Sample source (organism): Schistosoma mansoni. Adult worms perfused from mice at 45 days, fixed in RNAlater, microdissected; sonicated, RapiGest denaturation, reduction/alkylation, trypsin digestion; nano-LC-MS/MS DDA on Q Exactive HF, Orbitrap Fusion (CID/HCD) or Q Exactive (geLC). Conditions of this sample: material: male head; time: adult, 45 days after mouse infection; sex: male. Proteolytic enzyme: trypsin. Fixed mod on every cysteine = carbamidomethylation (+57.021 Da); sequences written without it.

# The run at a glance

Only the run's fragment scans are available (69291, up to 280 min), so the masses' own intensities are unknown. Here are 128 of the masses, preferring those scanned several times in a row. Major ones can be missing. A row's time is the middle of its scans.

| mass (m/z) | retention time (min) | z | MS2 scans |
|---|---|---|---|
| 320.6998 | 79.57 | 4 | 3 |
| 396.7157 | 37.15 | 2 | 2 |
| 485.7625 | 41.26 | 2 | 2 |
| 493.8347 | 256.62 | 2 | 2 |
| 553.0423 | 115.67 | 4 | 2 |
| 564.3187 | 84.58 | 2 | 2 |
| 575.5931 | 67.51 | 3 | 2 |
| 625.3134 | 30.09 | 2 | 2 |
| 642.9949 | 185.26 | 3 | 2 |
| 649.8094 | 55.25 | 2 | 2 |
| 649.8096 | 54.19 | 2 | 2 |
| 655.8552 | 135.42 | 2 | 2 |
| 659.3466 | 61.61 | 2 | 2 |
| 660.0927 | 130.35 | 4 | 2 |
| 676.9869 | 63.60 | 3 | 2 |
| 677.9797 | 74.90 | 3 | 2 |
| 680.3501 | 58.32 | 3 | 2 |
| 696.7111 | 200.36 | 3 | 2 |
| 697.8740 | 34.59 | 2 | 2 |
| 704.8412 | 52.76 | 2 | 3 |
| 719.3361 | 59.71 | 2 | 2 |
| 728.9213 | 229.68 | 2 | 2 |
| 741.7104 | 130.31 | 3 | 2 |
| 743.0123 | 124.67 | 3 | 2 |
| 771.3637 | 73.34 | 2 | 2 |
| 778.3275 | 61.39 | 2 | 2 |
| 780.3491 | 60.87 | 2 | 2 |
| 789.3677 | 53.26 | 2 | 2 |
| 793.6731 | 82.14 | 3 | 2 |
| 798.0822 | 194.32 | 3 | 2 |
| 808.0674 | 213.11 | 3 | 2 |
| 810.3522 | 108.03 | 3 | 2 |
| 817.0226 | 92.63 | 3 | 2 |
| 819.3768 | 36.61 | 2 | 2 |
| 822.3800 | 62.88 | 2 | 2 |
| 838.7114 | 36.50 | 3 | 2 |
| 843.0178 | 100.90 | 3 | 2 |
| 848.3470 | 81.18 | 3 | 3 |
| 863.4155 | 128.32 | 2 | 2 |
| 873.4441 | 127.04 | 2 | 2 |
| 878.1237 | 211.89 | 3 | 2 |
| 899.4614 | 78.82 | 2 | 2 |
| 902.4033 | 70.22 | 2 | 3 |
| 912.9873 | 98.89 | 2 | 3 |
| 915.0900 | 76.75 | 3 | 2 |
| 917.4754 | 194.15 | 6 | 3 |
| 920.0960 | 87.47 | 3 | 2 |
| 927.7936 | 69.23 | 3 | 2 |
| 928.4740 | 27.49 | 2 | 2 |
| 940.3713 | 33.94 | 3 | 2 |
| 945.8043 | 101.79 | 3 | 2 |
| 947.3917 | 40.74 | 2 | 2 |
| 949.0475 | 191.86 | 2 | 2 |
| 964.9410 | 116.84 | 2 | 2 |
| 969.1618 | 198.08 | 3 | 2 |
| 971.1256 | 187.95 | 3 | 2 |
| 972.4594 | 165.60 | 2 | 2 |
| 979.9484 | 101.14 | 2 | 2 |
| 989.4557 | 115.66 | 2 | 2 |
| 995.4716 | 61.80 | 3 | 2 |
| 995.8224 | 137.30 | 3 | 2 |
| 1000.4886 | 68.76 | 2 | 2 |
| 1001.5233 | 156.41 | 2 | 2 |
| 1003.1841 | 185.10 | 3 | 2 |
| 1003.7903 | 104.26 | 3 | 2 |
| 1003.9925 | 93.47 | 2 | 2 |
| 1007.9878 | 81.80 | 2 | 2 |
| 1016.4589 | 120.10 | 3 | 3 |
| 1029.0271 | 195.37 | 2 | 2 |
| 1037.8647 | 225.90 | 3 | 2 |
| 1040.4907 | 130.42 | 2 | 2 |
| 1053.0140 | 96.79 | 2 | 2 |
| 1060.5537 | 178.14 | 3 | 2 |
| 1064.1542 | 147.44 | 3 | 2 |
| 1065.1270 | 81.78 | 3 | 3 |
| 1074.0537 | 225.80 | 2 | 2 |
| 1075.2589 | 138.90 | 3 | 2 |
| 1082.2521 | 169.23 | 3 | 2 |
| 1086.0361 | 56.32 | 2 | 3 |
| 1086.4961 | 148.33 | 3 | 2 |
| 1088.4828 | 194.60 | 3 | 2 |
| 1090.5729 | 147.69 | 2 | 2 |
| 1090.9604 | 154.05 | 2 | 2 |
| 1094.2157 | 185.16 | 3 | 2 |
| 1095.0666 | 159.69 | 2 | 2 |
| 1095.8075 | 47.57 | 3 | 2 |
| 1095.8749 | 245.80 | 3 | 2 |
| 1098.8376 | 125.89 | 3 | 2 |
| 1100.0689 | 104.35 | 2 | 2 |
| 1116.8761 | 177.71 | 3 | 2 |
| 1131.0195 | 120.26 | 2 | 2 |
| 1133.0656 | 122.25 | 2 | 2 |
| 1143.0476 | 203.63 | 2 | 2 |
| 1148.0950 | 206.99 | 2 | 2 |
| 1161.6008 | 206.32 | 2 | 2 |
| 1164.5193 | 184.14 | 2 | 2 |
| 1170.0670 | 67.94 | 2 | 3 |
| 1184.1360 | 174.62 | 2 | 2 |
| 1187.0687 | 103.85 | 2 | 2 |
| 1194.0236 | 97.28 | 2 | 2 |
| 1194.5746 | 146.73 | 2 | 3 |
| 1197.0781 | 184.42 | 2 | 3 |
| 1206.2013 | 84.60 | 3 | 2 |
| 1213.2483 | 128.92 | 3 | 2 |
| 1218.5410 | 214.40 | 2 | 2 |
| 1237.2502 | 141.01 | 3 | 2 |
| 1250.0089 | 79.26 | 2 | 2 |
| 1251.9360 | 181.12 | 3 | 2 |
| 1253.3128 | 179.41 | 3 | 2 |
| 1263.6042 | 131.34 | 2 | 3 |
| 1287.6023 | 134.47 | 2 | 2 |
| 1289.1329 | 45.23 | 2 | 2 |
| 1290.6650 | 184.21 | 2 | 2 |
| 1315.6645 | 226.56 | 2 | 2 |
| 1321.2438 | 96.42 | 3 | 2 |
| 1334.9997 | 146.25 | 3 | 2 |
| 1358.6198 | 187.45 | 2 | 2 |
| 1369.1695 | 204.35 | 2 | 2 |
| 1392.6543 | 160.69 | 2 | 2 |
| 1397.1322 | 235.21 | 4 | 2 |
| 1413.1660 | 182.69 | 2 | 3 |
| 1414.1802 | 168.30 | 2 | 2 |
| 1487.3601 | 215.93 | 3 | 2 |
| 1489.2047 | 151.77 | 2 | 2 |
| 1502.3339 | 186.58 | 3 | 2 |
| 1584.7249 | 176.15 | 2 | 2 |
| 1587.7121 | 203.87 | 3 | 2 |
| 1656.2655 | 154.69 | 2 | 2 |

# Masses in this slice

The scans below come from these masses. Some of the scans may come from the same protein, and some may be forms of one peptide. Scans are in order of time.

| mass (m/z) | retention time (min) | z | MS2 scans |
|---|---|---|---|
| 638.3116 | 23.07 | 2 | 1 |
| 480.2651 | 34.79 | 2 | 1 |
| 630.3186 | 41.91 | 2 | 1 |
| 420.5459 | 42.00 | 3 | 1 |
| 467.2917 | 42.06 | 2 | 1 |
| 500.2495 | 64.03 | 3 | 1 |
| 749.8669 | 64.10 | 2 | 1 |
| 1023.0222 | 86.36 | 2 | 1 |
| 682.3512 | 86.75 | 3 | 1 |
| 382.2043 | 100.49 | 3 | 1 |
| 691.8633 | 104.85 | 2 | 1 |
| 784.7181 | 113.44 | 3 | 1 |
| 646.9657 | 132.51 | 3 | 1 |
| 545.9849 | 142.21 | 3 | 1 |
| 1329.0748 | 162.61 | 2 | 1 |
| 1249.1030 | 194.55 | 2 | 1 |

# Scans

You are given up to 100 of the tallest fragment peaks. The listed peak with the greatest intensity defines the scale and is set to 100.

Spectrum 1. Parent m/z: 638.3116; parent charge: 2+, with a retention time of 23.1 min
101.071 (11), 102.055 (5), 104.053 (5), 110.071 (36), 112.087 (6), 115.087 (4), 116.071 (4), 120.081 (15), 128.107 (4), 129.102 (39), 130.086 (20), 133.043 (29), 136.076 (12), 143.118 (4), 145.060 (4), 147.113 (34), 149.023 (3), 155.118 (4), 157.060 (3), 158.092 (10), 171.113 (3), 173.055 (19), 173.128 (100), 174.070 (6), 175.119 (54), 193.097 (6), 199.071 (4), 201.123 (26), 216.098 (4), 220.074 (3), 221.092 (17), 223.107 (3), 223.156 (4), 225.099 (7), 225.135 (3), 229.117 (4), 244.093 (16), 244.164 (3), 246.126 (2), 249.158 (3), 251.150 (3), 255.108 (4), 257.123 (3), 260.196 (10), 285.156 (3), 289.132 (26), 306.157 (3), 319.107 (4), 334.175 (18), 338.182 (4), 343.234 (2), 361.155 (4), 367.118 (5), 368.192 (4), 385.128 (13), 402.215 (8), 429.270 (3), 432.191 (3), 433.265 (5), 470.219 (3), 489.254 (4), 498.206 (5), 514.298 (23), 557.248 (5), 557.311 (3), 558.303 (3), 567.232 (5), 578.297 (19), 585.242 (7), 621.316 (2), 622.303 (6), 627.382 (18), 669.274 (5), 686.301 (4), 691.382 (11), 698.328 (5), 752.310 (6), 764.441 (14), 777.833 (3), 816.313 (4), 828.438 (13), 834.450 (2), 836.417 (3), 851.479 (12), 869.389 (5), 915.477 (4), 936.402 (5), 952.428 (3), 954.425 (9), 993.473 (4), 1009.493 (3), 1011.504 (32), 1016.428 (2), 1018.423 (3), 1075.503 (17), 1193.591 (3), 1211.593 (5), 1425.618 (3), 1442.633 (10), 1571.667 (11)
Fragment assignments:
173.128 a2
129.102 y1-H2O
110.071 imm(H)
147.113 y1
1011.504 y9-CH4SO
133.043 imm(C(cam))
201.123 b2
514.298 y5-CH4SO
130.086 y1-NH3
578.297 y5
627.382 y6-CH4SO
1075.503 y9
764.441 y7-CH4SO
828.438 y7
385.128 internal CSH
851.479 y8-CH4SO
691.382 y6
260.196 y2
585.242 b5
367.118 internal CSH-H2O
698.328 b6
557.248 a5
869.389 b8
567.232 b5-H2O
104.053 imm(M)
319.107 internal GNM(ox)
915.477 y8
361.155 b3
338.182 internal SHI
952.428 b9-CH4SO
432.191 internal IGNM(ox)
285.156 internal IGN
1016.428 b9
343.234 y3-CH4SO
Candidates:
1. TVCSHIGNM(ox)IK - high

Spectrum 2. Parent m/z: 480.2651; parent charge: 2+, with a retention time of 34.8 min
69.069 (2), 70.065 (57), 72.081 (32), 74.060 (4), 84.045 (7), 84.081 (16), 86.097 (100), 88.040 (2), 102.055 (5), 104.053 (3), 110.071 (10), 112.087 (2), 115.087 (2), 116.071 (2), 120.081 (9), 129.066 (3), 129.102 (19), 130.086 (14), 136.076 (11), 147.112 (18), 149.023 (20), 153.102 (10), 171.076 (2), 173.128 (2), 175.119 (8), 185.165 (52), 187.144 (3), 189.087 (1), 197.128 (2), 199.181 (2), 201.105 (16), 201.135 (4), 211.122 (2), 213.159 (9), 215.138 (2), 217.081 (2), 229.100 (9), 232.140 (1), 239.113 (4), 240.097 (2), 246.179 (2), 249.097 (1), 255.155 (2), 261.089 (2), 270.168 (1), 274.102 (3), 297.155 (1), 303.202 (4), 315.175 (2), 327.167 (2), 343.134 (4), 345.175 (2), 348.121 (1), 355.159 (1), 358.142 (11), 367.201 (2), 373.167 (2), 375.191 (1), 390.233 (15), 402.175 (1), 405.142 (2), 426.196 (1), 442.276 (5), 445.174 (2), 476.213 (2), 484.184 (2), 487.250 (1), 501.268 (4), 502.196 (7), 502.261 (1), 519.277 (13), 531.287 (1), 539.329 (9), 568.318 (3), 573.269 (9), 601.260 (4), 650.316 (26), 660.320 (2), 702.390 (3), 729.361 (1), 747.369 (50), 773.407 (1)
Fragment assignments:
86.097 imm(L/I)
70.065 imm(P)
185.165 a2
747.369 y7
72.081 imm(V)
650.316 y6
129.102 y1-H2O
147.112 y1
84.081 imm(K-NH3)
201.105 internal PM-CO
390.233 y4
130.086 y1-NH3
519.277 y5
358.142 internal PME
213.159 b2
229.100 internal PM
84.045 imm(E-H2O)
502.196 internal PMESG
102.055 imm(E)
303.202 y3
501.268 y5-H2O
601.260 internal PMESGV
104.053 imm(M)
274.102 internal ESG
246.179 y2
217.081 internal ES
197.128 internal VP
445.174 internal PMES
261.089 internal ME
405.142 internal MESG
189.087 internal ES-CO
729.361 y7-H2O
348.121 internal MES
Candidates:
1. IVPMESGVK - high

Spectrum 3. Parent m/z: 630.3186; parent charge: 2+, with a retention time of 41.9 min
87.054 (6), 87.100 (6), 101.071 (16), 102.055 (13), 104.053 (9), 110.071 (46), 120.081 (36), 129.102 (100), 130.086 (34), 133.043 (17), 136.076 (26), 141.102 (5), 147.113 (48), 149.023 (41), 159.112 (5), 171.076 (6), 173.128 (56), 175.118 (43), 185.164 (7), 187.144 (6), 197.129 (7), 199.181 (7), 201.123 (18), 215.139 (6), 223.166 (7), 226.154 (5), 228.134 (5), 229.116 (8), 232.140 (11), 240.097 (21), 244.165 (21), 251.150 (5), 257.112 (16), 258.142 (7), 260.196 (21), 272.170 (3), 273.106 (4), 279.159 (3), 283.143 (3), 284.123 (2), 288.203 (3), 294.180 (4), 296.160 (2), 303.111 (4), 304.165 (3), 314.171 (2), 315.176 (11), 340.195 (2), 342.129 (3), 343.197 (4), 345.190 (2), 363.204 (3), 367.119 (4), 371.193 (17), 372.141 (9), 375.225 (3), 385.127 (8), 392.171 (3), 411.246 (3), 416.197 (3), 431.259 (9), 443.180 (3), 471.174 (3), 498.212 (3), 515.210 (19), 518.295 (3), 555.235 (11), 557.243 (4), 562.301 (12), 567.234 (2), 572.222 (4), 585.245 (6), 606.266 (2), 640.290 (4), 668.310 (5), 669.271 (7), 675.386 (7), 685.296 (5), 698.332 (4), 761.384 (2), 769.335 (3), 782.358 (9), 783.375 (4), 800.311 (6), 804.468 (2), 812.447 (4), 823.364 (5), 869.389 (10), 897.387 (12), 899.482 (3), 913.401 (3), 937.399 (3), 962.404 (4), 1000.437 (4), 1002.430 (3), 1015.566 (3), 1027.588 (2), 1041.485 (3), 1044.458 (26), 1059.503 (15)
Relative to scan 1, this peptide measures about 15.99 Da lighter. The peaks in common include scan 1's b2, b5, b6, b8, y1 and y2. Moved by the same mass: scan 1's b9 to 1000.437, y5 to 562.301, y6 to 675.386, y7 to 812.447, y8 to 899.482.
Fragment assignments:
129.102 y1-H2O
173.128 a2
147.113 y1
110.071 imm(H)
130.086 y1-NH3
260.196 y2
201.123 b2
133.043 imm(C(cam))
1059.503 y9
562.301 y5
869.389 b8
104.053 imm(M)
385.127 internal CSH
675.386 y6
585.245 b5
87.054 imm(N)
812.447 y7
1000.437 b9
303.111 internal GNM
698.332 b6
367.119 internal CSH-H2O
416.197 internal IGNM
498.212 internal CSHI
899.482 y8
1041.485 y9-H2O
567.234 b5-H2O
284.123 b5-H2O²⁺
Candidates:
1. TVCSHIGNMIK - fairly high

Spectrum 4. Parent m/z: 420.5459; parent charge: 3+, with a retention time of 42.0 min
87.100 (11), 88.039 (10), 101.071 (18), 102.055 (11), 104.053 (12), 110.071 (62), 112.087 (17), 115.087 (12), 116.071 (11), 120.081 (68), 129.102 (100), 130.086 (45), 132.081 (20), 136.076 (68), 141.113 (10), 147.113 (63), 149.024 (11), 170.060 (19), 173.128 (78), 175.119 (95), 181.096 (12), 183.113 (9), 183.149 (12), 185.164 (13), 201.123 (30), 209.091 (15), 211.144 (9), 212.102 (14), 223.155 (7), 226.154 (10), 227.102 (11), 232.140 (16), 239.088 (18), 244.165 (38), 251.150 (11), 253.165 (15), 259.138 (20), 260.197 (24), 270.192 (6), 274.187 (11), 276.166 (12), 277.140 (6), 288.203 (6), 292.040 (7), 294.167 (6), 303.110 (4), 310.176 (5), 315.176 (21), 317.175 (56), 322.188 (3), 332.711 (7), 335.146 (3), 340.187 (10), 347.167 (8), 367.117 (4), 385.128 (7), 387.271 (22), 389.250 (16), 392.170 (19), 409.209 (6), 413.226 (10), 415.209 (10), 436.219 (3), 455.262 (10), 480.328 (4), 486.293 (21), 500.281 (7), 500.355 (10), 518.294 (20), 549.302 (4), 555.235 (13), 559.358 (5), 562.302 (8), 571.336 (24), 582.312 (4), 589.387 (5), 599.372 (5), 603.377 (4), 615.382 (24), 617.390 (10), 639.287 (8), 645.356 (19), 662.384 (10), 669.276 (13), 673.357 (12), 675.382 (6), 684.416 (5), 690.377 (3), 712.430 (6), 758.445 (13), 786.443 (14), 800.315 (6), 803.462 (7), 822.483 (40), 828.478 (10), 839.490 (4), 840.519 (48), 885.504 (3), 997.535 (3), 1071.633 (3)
The same neutral mass as scan 3, in a different charge state and at about the same time. The peaks in common include that scan's b2, y1, y2, y5 and y6.
Fragment assignments:
129.102 y1-H2O
173.128 a2
147.113 y1
110.071 imm(H)
130.086 y1-NH3
201.123 b2
260.197 y2
104.053 imm(M)
183.113 b2-H2O
562.302 y5
675.382 y6
Candidates:
1. TVCSHIGNMIK - high

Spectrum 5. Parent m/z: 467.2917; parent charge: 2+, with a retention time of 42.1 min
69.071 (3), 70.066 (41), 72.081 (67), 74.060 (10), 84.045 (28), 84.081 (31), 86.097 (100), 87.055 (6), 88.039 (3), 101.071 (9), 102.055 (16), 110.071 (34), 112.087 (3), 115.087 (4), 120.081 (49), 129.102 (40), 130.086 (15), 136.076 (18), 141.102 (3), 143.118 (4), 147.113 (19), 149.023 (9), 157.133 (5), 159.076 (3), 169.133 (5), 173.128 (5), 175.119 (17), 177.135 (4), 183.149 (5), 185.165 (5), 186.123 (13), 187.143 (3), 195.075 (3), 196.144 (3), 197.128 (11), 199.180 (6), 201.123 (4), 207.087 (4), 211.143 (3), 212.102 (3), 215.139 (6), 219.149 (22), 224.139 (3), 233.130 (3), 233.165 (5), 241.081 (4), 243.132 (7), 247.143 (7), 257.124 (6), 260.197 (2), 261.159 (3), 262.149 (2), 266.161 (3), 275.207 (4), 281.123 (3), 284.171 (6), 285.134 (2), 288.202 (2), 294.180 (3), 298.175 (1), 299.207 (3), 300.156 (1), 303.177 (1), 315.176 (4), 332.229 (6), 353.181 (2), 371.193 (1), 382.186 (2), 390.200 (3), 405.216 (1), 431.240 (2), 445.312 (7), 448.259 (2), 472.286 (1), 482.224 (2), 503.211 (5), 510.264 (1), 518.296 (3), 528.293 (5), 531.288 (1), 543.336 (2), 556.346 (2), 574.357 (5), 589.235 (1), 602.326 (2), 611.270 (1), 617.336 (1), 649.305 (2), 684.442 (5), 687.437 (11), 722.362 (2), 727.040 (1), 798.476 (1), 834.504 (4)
Fragment assignments:
86.097 imm(L/I)
72.081 imm(V)
120.081 imm(F)
129.102 y1-H2O
84.081 imm(K-NH3)
84.045 imm(E-H2O)
219.149 a2
147.113 y1
102.055 imm(E)
130.086 y1-NH3
687.437 y6
247.143 b2
445.312 y4
332.229 y3
574.357 y5
275.207 y2
834.504 y7
390.200 internal FLE
299.207 internal IGK
556.346 y5-H2O
300.156 internal EIG
Candidates:
1. VFLEIGKK - fairly high

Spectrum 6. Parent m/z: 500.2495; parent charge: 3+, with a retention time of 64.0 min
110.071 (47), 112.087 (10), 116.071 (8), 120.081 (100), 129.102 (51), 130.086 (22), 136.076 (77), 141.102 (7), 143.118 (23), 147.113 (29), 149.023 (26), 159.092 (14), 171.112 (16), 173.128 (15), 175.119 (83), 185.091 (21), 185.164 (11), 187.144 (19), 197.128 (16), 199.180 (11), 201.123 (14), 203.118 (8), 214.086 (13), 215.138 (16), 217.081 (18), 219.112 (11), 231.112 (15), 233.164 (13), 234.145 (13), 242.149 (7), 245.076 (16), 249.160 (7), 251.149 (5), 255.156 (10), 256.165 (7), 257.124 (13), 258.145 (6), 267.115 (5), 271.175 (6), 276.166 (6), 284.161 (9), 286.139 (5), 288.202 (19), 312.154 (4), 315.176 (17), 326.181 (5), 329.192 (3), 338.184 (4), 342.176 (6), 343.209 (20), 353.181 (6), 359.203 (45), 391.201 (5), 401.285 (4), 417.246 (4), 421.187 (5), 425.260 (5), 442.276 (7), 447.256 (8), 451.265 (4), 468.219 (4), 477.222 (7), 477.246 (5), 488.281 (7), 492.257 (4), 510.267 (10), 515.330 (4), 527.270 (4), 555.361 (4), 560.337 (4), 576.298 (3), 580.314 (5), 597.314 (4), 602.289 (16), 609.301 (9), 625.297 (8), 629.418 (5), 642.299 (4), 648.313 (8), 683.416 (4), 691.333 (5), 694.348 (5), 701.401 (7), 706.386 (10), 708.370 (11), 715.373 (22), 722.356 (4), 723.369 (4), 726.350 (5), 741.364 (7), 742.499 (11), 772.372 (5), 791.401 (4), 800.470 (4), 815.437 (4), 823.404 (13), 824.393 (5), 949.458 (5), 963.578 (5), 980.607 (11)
Fragment assignments:
120.081 b2-H2O²⁺
175.119 y1
343.209 a3
510.267 y4
112.087 imm(R-NH3)
203.118 y3-H2O²⁺
625.297 y5
276.166 y2
580.314 b5-H2O
492.257 y4-H2O
468.219 b4-NH3
Candidates:
1. KQNNLEFDSFTR - fairly high

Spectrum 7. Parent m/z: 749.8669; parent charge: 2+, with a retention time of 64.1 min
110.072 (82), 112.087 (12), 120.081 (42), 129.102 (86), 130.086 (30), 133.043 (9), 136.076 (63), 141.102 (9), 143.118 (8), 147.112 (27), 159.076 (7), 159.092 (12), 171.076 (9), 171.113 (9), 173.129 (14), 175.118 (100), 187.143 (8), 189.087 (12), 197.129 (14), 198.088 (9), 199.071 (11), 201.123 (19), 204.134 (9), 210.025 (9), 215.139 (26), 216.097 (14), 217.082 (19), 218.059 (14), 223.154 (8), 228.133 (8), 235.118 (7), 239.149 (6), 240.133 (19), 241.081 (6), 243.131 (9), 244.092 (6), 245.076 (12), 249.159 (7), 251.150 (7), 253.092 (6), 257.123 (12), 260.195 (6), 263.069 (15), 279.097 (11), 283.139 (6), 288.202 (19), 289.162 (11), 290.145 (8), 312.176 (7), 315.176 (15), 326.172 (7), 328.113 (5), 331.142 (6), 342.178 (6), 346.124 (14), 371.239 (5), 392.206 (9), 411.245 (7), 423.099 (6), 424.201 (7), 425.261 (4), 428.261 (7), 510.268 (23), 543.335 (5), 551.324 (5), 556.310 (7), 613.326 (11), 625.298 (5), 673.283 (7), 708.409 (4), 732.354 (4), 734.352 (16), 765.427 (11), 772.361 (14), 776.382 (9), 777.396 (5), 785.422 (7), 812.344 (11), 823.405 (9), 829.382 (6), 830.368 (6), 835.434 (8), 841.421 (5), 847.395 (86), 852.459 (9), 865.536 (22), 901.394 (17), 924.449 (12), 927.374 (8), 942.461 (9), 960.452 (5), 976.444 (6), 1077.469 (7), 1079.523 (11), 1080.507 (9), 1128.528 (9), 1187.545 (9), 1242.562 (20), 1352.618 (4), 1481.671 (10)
The same neutral mass as scan 6, at another charge and at about the same time. Shared peaks include that scan's y1, y4 and y5.
Fragment assignments:
175.118 y1
120.081 imm(F)
510.268 y4
1242.562 y10
240.133 b2-NH3
901.394 y7
772.361 y6
112.087 imm(R-NH3)
1128.528 y9
239.149 b2-H2O
625.298 y5
1352.618 y11-H2O
Candidates:
1. KQNNLEFDSFTR - high

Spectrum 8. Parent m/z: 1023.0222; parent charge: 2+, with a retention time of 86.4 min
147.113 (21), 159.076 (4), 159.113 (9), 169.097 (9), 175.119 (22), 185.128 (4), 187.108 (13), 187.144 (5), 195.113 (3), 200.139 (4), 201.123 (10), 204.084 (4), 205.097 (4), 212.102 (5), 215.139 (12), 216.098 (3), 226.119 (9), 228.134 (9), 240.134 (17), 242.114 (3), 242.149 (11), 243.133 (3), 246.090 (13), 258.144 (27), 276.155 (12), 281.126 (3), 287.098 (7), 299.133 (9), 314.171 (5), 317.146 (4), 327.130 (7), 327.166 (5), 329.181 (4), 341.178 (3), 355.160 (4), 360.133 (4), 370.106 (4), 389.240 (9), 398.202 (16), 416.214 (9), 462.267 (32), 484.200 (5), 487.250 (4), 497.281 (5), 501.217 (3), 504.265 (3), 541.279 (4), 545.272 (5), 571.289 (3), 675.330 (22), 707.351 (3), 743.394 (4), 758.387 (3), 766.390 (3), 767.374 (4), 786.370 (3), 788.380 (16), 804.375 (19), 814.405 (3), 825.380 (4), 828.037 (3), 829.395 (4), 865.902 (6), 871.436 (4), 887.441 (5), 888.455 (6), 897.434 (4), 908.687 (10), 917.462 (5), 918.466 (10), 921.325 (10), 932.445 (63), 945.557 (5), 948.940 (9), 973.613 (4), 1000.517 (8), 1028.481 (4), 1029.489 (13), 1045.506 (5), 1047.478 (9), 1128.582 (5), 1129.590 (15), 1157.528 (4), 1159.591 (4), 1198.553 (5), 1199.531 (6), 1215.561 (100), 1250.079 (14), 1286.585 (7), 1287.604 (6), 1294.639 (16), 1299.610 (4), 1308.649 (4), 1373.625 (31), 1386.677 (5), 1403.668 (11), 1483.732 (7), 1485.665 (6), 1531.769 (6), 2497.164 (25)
Fragment assignments:
258.144 b3
675.330 y6
147.113 y1
804.375 y7
240.134 b3-H2O
398.202 b5-H2O
187.108 b2
276.155 y2
159.113 a2
416.214 b5
169.097 b2-H2O
389.240 y3
1000.517 b10
287.098 internal GND
917.462 y8
497.281 b6-H2O
887.441 b9
1128.582 b11
1045.506 y9
317.146 internal SATG
329.181 internal ATGV
1028.481 y9-NH3
504.265 y4
341.178 b4-H2O
571.289 y10-NH3²⁺
786.370 y7-H2O
Candidates:
1. VSATGVKDEIQIEGNDIEK - high

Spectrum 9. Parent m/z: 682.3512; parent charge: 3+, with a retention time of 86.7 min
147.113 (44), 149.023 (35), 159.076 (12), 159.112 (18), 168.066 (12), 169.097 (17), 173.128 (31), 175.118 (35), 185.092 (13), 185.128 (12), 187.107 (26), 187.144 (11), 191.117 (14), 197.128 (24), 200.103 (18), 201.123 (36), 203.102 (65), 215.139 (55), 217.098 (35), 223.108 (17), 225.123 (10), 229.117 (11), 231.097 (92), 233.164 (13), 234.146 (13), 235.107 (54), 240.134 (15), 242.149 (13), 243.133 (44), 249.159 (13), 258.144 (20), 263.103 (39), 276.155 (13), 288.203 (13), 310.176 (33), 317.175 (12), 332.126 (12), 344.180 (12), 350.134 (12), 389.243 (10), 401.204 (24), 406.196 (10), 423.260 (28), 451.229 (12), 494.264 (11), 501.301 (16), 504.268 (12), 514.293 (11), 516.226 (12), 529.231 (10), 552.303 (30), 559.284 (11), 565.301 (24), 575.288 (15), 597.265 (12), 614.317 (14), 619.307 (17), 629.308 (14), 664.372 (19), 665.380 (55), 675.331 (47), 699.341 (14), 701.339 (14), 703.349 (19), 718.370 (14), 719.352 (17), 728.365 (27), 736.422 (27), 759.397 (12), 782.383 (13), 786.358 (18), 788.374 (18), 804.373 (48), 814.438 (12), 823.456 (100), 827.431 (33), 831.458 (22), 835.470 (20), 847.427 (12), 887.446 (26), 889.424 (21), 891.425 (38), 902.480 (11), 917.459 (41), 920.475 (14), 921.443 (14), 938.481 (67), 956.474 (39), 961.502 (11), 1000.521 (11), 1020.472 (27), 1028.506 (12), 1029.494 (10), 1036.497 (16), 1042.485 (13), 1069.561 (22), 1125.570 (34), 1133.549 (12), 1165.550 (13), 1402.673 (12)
The same neutral mass as scan 8, at another charge and at about the same time. Shared peaks include scan 8's b10, y1, y2, y3, y4, y6, y7 and y8.
Fragment assignments:
804.373 y7
675.331 y6
147.113 y1
917.459 y8
187.107 b2
887.446 b9
258.144 b3
159.112 a2
786.358 y7-H2O
169.097 b2-H2O
240.134 b3-H2O
276.155 y2
504.268 y4
1402.673 y12
1000.521 b10
389.243 y3
Candidates:
1. VSATGVKDEIQIEGNDIEK - high

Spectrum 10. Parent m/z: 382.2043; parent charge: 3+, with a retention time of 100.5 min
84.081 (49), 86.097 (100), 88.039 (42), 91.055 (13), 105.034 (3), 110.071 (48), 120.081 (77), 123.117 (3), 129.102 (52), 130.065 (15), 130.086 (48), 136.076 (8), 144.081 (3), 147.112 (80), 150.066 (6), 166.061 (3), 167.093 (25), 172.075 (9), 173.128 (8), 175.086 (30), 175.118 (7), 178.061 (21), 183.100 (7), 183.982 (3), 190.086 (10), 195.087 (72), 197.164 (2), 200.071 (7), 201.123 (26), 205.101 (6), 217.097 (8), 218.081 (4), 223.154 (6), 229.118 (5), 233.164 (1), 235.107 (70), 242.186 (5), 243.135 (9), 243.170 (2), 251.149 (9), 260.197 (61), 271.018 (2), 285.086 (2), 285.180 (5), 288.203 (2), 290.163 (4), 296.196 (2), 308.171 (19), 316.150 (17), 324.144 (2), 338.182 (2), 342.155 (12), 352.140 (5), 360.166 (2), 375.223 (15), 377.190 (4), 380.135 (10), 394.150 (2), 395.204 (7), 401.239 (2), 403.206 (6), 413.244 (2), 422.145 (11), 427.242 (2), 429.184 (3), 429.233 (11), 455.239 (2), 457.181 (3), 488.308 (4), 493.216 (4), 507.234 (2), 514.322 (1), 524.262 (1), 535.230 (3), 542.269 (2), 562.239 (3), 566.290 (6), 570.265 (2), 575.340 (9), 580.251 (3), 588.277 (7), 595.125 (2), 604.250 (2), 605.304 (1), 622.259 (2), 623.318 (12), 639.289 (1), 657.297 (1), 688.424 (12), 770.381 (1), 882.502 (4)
Fragment assignments:
86.097 imm(L/I)
147.112 y1
120.081 imm(F)
195.087 internal GH
235.107 a2
260.197 y2
129.102 y1-H2O
84.081 imm(K-NH3)
110.071 imm(H)
130.086 y1-NH3
88.039 a1
201.123 internal LS
167.093 internal GH-CO
308.171 internal GHL
316.150 internal SLD
375.223 y3
342.155 internal FGH
688.424 y6
429.233 internal LSLD
575.340 y5
251.149 internal HL
173.128 internal LS-CO
395.204 internal GHLS
223.154 internal HL-CO
229.118 internal LD
242.186 y2-H2O
488.308 y4
882.502 y8
429.184 a4
457.181 b4
542.269 a5
570.265 b5
243.170 y2-NH3
455.239 internal FGHL
338.182 internal HLS
413.244 y7²⁺
770.381 b7
657.297 b6
639.289 b6-H2O
Candidates:
1. DFGHLSLDIK - high

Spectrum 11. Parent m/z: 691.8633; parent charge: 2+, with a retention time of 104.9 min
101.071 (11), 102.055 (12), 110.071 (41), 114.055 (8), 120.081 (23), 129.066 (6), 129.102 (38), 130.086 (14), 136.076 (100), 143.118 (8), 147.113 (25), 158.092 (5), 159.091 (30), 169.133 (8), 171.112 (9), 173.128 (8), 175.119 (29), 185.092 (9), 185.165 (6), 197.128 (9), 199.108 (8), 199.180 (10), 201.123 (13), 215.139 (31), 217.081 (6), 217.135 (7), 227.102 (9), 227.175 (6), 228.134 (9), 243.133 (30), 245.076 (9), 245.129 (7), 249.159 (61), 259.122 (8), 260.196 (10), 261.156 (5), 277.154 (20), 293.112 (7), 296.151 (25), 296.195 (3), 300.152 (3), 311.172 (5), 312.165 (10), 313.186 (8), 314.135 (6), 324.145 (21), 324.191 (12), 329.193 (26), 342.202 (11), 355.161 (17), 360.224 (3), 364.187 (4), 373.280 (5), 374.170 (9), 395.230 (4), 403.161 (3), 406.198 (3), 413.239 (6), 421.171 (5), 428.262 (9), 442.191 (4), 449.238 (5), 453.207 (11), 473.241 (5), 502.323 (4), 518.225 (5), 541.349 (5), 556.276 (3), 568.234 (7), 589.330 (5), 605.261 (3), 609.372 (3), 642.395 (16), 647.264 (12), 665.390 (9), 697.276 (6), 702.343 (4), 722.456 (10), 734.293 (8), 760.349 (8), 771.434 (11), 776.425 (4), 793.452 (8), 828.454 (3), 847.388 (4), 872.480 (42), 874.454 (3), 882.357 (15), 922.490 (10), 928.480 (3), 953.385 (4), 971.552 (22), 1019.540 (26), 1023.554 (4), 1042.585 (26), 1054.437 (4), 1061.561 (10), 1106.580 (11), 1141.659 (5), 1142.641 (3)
Fragment assignments:
136.076 imm(Y)
249.159 a2
129.102 y1-H2O
1019.540 y8
147.113 y1
277.154 b2
355.161 internal PEQ
130.086 y1-NH3
102.055 imm(E)
647.264 internal PEQYE
324.191 y5-H2O²⁺
101.071 imm(Q)
1106.580 y9
922.490 y7
260.196 y2
665.390 y5
793.452 y6
760.349 internal PEQYEI
314.135 internal SPE
421.171 internal EQY
373.280 y3
518.225 internal PEQY
442.191 internal SPEQ
776.425 y6-NH3
364.187 b3
502.323 y4
403.161 internal EQY-H2O
406.198 internal YEI
Candidates:
1. YLSPEQYEILK - high
Apparently also in the isolation window: ELVAVTETIVPGR [z=2] - y1 175.119, b2 243.133, y3 329.193, b3 342.202, b4 413.239, y4 428.262, y5 541.349, y6 642.395, y7 771.434, y8 872.480, y9 971.552, y10 1042.585, y11 1141.659

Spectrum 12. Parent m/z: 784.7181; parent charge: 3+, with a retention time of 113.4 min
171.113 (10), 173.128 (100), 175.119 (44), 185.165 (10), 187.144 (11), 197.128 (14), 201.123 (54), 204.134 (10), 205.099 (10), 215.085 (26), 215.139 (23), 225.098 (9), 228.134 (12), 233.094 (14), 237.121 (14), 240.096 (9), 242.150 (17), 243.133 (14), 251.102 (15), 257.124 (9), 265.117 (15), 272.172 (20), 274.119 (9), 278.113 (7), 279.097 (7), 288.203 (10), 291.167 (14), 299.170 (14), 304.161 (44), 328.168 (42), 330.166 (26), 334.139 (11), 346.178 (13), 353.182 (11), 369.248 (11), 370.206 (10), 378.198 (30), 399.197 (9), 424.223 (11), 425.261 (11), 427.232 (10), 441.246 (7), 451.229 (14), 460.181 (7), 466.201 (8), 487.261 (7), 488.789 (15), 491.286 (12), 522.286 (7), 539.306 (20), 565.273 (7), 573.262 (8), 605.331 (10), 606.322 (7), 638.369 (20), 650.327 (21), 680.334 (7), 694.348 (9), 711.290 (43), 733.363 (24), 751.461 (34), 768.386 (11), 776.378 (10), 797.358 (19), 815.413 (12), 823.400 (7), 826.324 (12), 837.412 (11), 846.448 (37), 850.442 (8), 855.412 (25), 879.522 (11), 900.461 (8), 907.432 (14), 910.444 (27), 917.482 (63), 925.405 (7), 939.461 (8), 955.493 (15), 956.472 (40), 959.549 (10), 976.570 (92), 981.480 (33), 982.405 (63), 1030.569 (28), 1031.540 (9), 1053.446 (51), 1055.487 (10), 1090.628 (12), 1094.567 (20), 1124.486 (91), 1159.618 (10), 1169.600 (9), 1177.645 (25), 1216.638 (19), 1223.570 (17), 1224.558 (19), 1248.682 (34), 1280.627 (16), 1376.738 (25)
Fragment assignments:
173.128 a2
201.123 b2
956.472 y9
378.198 y4
330.166 b3
855.412 y8
1280.627 y12-NH3
291.167 y3
491.286 y5
768.386 y7
837.412 y8-H2O
605.331 y6
204.134 y2
1169.600 y11
Candidates:
1. SLELAEQHFQNVTSYNLSSGK - high

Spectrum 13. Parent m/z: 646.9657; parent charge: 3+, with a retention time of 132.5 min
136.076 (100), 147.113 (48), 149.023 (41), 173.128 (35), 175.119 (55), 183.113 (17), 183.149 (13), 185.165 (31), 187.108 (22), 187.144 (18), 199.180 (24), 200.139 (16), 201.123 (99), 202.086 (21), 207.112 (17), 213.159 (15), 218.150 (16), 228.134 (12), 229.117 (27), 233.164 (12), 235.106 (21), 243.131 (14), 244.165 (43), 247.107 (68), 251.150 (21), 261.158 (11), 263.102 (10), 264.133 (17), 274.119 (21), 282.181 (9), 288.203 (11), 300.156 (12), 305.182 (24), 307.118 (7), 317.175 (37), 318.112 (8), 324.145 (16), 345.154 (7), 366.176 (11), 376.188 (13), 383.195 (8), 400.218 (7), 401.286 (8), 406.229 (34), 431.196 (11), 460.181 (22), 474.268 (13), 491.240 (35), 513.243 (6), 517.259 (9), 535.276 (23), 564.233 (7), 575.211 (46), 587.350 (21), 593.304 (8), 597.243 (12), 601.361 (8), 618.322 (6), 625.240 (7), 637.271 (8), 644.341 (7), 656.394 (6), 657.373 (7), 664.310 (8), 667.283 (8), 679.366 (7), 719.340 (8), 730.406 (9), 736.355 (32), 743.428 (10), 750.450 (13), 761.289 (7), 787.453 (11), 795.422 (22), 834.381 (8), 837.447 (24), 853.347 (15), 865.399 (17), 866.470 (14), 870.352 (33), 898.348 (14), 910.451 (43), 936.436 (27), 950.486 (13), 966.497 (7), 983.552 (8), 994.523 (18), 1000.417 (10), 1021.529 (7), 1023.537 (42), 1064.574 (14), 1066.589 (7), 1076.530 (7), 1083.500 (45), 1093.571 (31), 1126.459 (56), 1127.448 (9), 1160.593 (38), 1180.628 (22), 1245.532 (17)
Fragment assignments:
136.076 imm(Y)
201.123 y2-NH3
1126.459 b9-H2O
147.113 y1
575.211 b5-H2O
910.451 y8
1023.537 y9
1160.593 y10
406.229 y4
305.182 y3
535.276 y5
795.422 y7
460.181 b4-H2O
274.119 b2-H2O
264.133 a2
218.150 y2
200.139 y2-H2O
898.348 b7-H2O
376.188 internal LDF
366.176 internal HLD
1127.448 b9-NH3
517.259 y5-H2O
637.271 b10-H2O²⁺
761.289 b6-H2O
345.154 b3-H2O
513.243 internal HLDF
Candidates:
1. QYADDWHLDFIETSAK - high

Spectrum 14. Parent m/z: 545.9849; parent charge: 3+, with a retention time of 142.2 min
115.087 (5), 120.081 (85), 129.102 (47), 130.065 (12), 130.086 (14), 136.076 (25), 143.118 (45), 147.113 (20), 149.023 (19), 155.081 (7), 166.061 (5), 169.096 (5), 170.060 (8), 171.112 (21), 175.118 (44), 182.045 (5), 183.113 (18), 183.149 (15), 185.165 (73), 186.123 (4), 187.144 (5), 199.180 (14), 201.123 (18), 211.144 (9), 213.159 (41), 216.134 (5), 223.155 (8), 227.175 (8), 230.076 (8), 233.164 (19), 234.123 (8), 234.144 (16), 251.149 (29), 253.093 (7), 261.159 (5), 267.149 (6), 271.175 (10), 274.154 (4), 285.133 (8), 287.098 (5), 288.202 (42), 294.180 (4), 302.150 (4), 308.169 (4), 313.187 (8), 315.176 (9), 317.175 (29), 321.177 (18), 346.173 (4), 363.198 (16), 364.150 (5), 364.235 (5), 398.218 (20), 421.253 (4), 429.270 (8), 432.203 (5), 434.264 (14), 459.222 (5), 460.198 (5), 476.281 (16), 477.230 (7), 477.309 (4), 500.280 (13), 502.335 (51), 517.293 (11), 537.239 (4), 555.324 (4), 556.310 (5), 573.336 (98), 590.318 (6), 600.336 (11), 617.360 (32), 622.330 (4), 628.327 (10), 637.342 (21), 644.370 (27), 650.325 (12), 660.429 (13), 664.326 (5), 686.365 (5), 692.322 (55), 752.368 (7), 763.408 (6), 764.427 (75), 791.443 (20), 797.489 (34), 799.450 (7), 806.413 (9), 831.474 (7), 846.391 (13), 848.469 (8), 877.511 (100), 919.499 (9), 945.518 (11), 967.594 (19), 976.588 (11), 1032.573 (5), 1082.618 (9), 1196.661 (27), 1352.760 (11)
Fragment assignments:
129.102 y1-H2O
143.118 a2
797.489 y7
1196.661 y11
171.112 b2
147.113 y1
967.594 y9
321.177 y3
234.144 y2
130.086 y1-NH3
434.264 y4
660.429 y6
1352.760 y13
1082.618 y10
590.318 y11-NH3²⁺
216.134 y2-H2O
Candidates:
1. GLIGVNDGLHLILSSK - high
Apparently also in the isolation window: IVIFDTLIR [z=2] - y1 175.118, b2 213.159, y2 288.202, y4 502.335, y5 617.360, y6 764.427, y7 877.511, y8 976.588

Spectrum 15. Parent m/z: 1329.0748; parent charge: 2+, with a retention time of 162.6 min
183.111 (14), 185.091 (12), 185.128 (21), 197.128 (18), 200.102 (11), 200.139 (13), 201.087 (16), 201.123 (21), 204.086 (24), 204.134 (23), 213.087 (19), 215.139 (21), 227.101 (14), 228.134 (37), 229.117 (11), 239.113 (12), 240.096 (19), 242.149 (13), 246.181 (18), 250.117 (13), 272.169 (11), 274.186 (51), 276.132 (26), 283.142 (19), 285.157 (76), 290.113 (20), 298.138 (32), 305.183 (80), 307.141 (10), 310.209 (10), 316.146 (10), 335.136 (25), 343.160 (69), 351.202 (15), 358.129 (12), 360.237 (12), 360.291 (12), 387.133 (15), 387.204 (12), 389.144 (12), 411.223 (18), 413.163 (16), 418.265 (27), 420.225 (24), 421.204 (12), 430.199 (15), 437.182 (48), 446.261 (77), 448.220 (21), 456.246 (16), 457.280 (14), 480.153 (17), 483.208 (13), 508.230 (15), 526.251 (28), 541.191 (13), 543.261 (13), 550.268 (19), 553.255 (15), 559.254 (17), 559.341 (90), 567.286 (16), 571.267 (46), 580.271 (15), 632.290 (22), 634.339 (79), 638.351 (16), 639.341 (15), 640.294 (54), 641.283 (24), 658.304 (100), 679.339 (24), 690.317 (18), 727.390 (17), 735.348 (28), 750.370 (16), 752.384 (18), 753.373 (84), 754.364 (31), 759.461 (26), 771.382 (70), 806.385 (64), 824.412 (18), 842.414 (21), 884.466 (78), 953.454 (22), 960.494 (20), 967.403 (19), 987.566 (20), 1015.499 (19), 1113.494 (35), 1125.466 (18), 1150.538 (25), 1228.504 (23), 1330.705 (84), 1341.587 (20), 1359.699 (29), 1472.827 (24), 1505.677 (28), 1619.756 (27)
Fragment assignments:
305.183 y3
634.339 y6
285.157 b3
806.385 y8
1113.494 y10
418.265 y4
420.225 a4
1228.504 y11
204.134 y2
953.454 y9
448.220 b4
1341.587 y12
967.403 y17²⁺
Candidates:
1. LGNYFQAQDDYLDCFGDSEITGK via the M+1 peak - medium
2. LGNYFQ(deam)AQDDYLDCFGDSEITGK - very low
3. LGNYFQAQ(deam)DDYLDCFGDSEITGK - very low

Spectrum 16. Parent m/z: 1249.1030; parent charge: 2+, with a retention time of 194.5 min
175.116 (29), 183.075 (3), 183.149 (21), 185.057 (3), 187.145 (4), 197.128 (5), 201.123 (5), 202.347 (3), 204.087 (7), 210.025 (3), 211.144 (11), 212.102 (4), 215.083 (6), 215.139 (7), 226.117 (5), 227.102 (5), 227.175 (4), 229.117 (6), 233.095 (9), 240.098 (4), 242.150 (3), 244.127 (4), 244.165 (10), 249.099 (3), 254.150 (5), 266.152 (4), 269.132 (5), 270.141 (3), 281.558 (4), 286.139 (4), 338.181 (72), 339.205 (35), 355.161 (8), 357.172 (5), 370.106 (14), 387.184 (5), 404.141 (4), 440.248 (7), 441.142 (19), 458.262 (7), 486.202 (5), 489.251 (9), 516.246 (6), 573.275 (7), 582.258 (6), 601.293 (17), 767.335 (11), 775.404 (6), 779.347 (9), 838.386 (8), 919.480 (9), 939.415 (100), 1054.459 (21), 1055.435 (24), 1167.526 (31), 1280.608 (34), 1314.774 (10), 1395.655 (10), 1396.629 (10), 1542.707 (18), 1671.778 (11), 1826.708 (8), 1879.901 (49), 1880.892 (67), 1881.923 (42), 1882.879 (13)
Fragment assignments:
939.415 y8
338.181 y2
1880.892 y16
339.205 internal PLQ
1280.608 y11
1167.526 y10
175.116 y1
183.149 internal PL-CO
1054.459 y9
1542.707 y13
601.293 internal PLQFD
767.335 y6
211.144 internal PL
1395.655 y12
233.095 b2
215.139 internal TL
215.083 b2-H2O
229.117 internal LD
582.258 y4
201.123 internal LD-CO
197.128 internal VP
254.150 internal GVP
387.184 internal TLDG
227.175 internal IL
286.139 internal LDG
187.145 internal TL-CO
242.150 internal LQ
Candidates:
1. MTLDGVPLQFDILDTAGQEDYR - high

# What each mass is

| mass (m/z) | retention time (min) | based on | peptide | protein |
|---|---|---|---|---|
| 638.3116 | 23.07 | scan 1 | TVCSHIGNM(ox)IK | Large ribosomal subunit protein uL6 (G4VG38) |
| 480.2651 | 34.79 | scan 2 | IVPMESGVK | Large ribosomal subunit protein uL6 (G4VG38) |
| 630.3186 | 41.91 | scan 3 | TVCSHIGNMIK | Large ribosomal subunit protein uL6 (G4VG38) |
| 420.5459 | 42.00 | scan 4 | TVCSHIGNMIK | Large ribosomal subunit protein uL6 (G4VG38) |
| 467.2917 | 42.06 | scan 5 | VFLEIGKK | Putative ral (A0A3Q0KGP3) |
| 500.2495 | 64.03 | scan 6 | KQNNLEFDSFTR | Farnesyl pyrophosphate synthase (G4VEL6) |
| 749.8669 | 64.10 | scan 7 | KQNNLEFDSFTR | Farnesyl pyrophosphate synthase (G4VEL6) |
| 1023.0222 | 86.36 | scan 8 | VSATGVKDEIQIEGNDIEK | Large ribosomal subunit protein uL6 (G4VG38) |
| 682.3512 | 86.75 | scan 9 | VSATGVKDEIQIEGNDIEK | Large ribosomal subunit protein uL6 (G4VG38) |
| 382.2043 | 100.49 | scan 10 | DFGHLSLDIK | Large ribosomal subunit protein uL6 (G4VG38) |
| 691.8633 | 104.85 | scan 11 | YLSPEQYEILK | Farnesyl pyrophosphate synthase (G4VEL6) |
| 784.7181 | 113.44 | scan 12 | SLELAEQHFQNVTSYNLSSGK | Farnesyl pyrophosphate synthase (G4VEL6) |
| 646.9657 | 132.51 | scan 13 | QYADDWHLDFIETSAK | Putative ral (A0A3Q0KGP3) |
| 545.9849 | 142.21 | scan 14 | GLIGVNDGLHLILSSK | Farnesyl pyrophosphate synthase (G4VEL6) |
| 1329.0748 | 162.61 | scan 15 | LGNYFQAQDDYLDCFGDSEITGK via the M+1 peak (uncertain) | Farnesyl pyrophosphate synthase (G4VEL6) |
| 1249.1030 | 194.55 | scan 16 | MTLDGVPLQFDILDTAGQEDYR | Putative ral (A0A3Q0KGP3) |

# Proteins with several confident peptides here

- Scans 1, 2, 3, 4, 8, 9 and 10: 4 peptides of Large ribosomal subunit protein uL6 (G4VG38). These scans cover residues 37-46, 69-79 and 122-149 of its 186 residues.
- Scans 5, 13 and 16: 3 peptides of Putative ral (A0A3Q0KGP3). These scans cover residues 47-68, 137-152 and 169-176 of its 203 residues.
- Scans 6, 7, 11, 12, 14 and 15: 5 peptides of Farnesyl pyrophosphate synthase (G4VEL6). These scans cover residues 35-55, 126-141, 203-214, 263-285 and 305-315 of its 386 residues.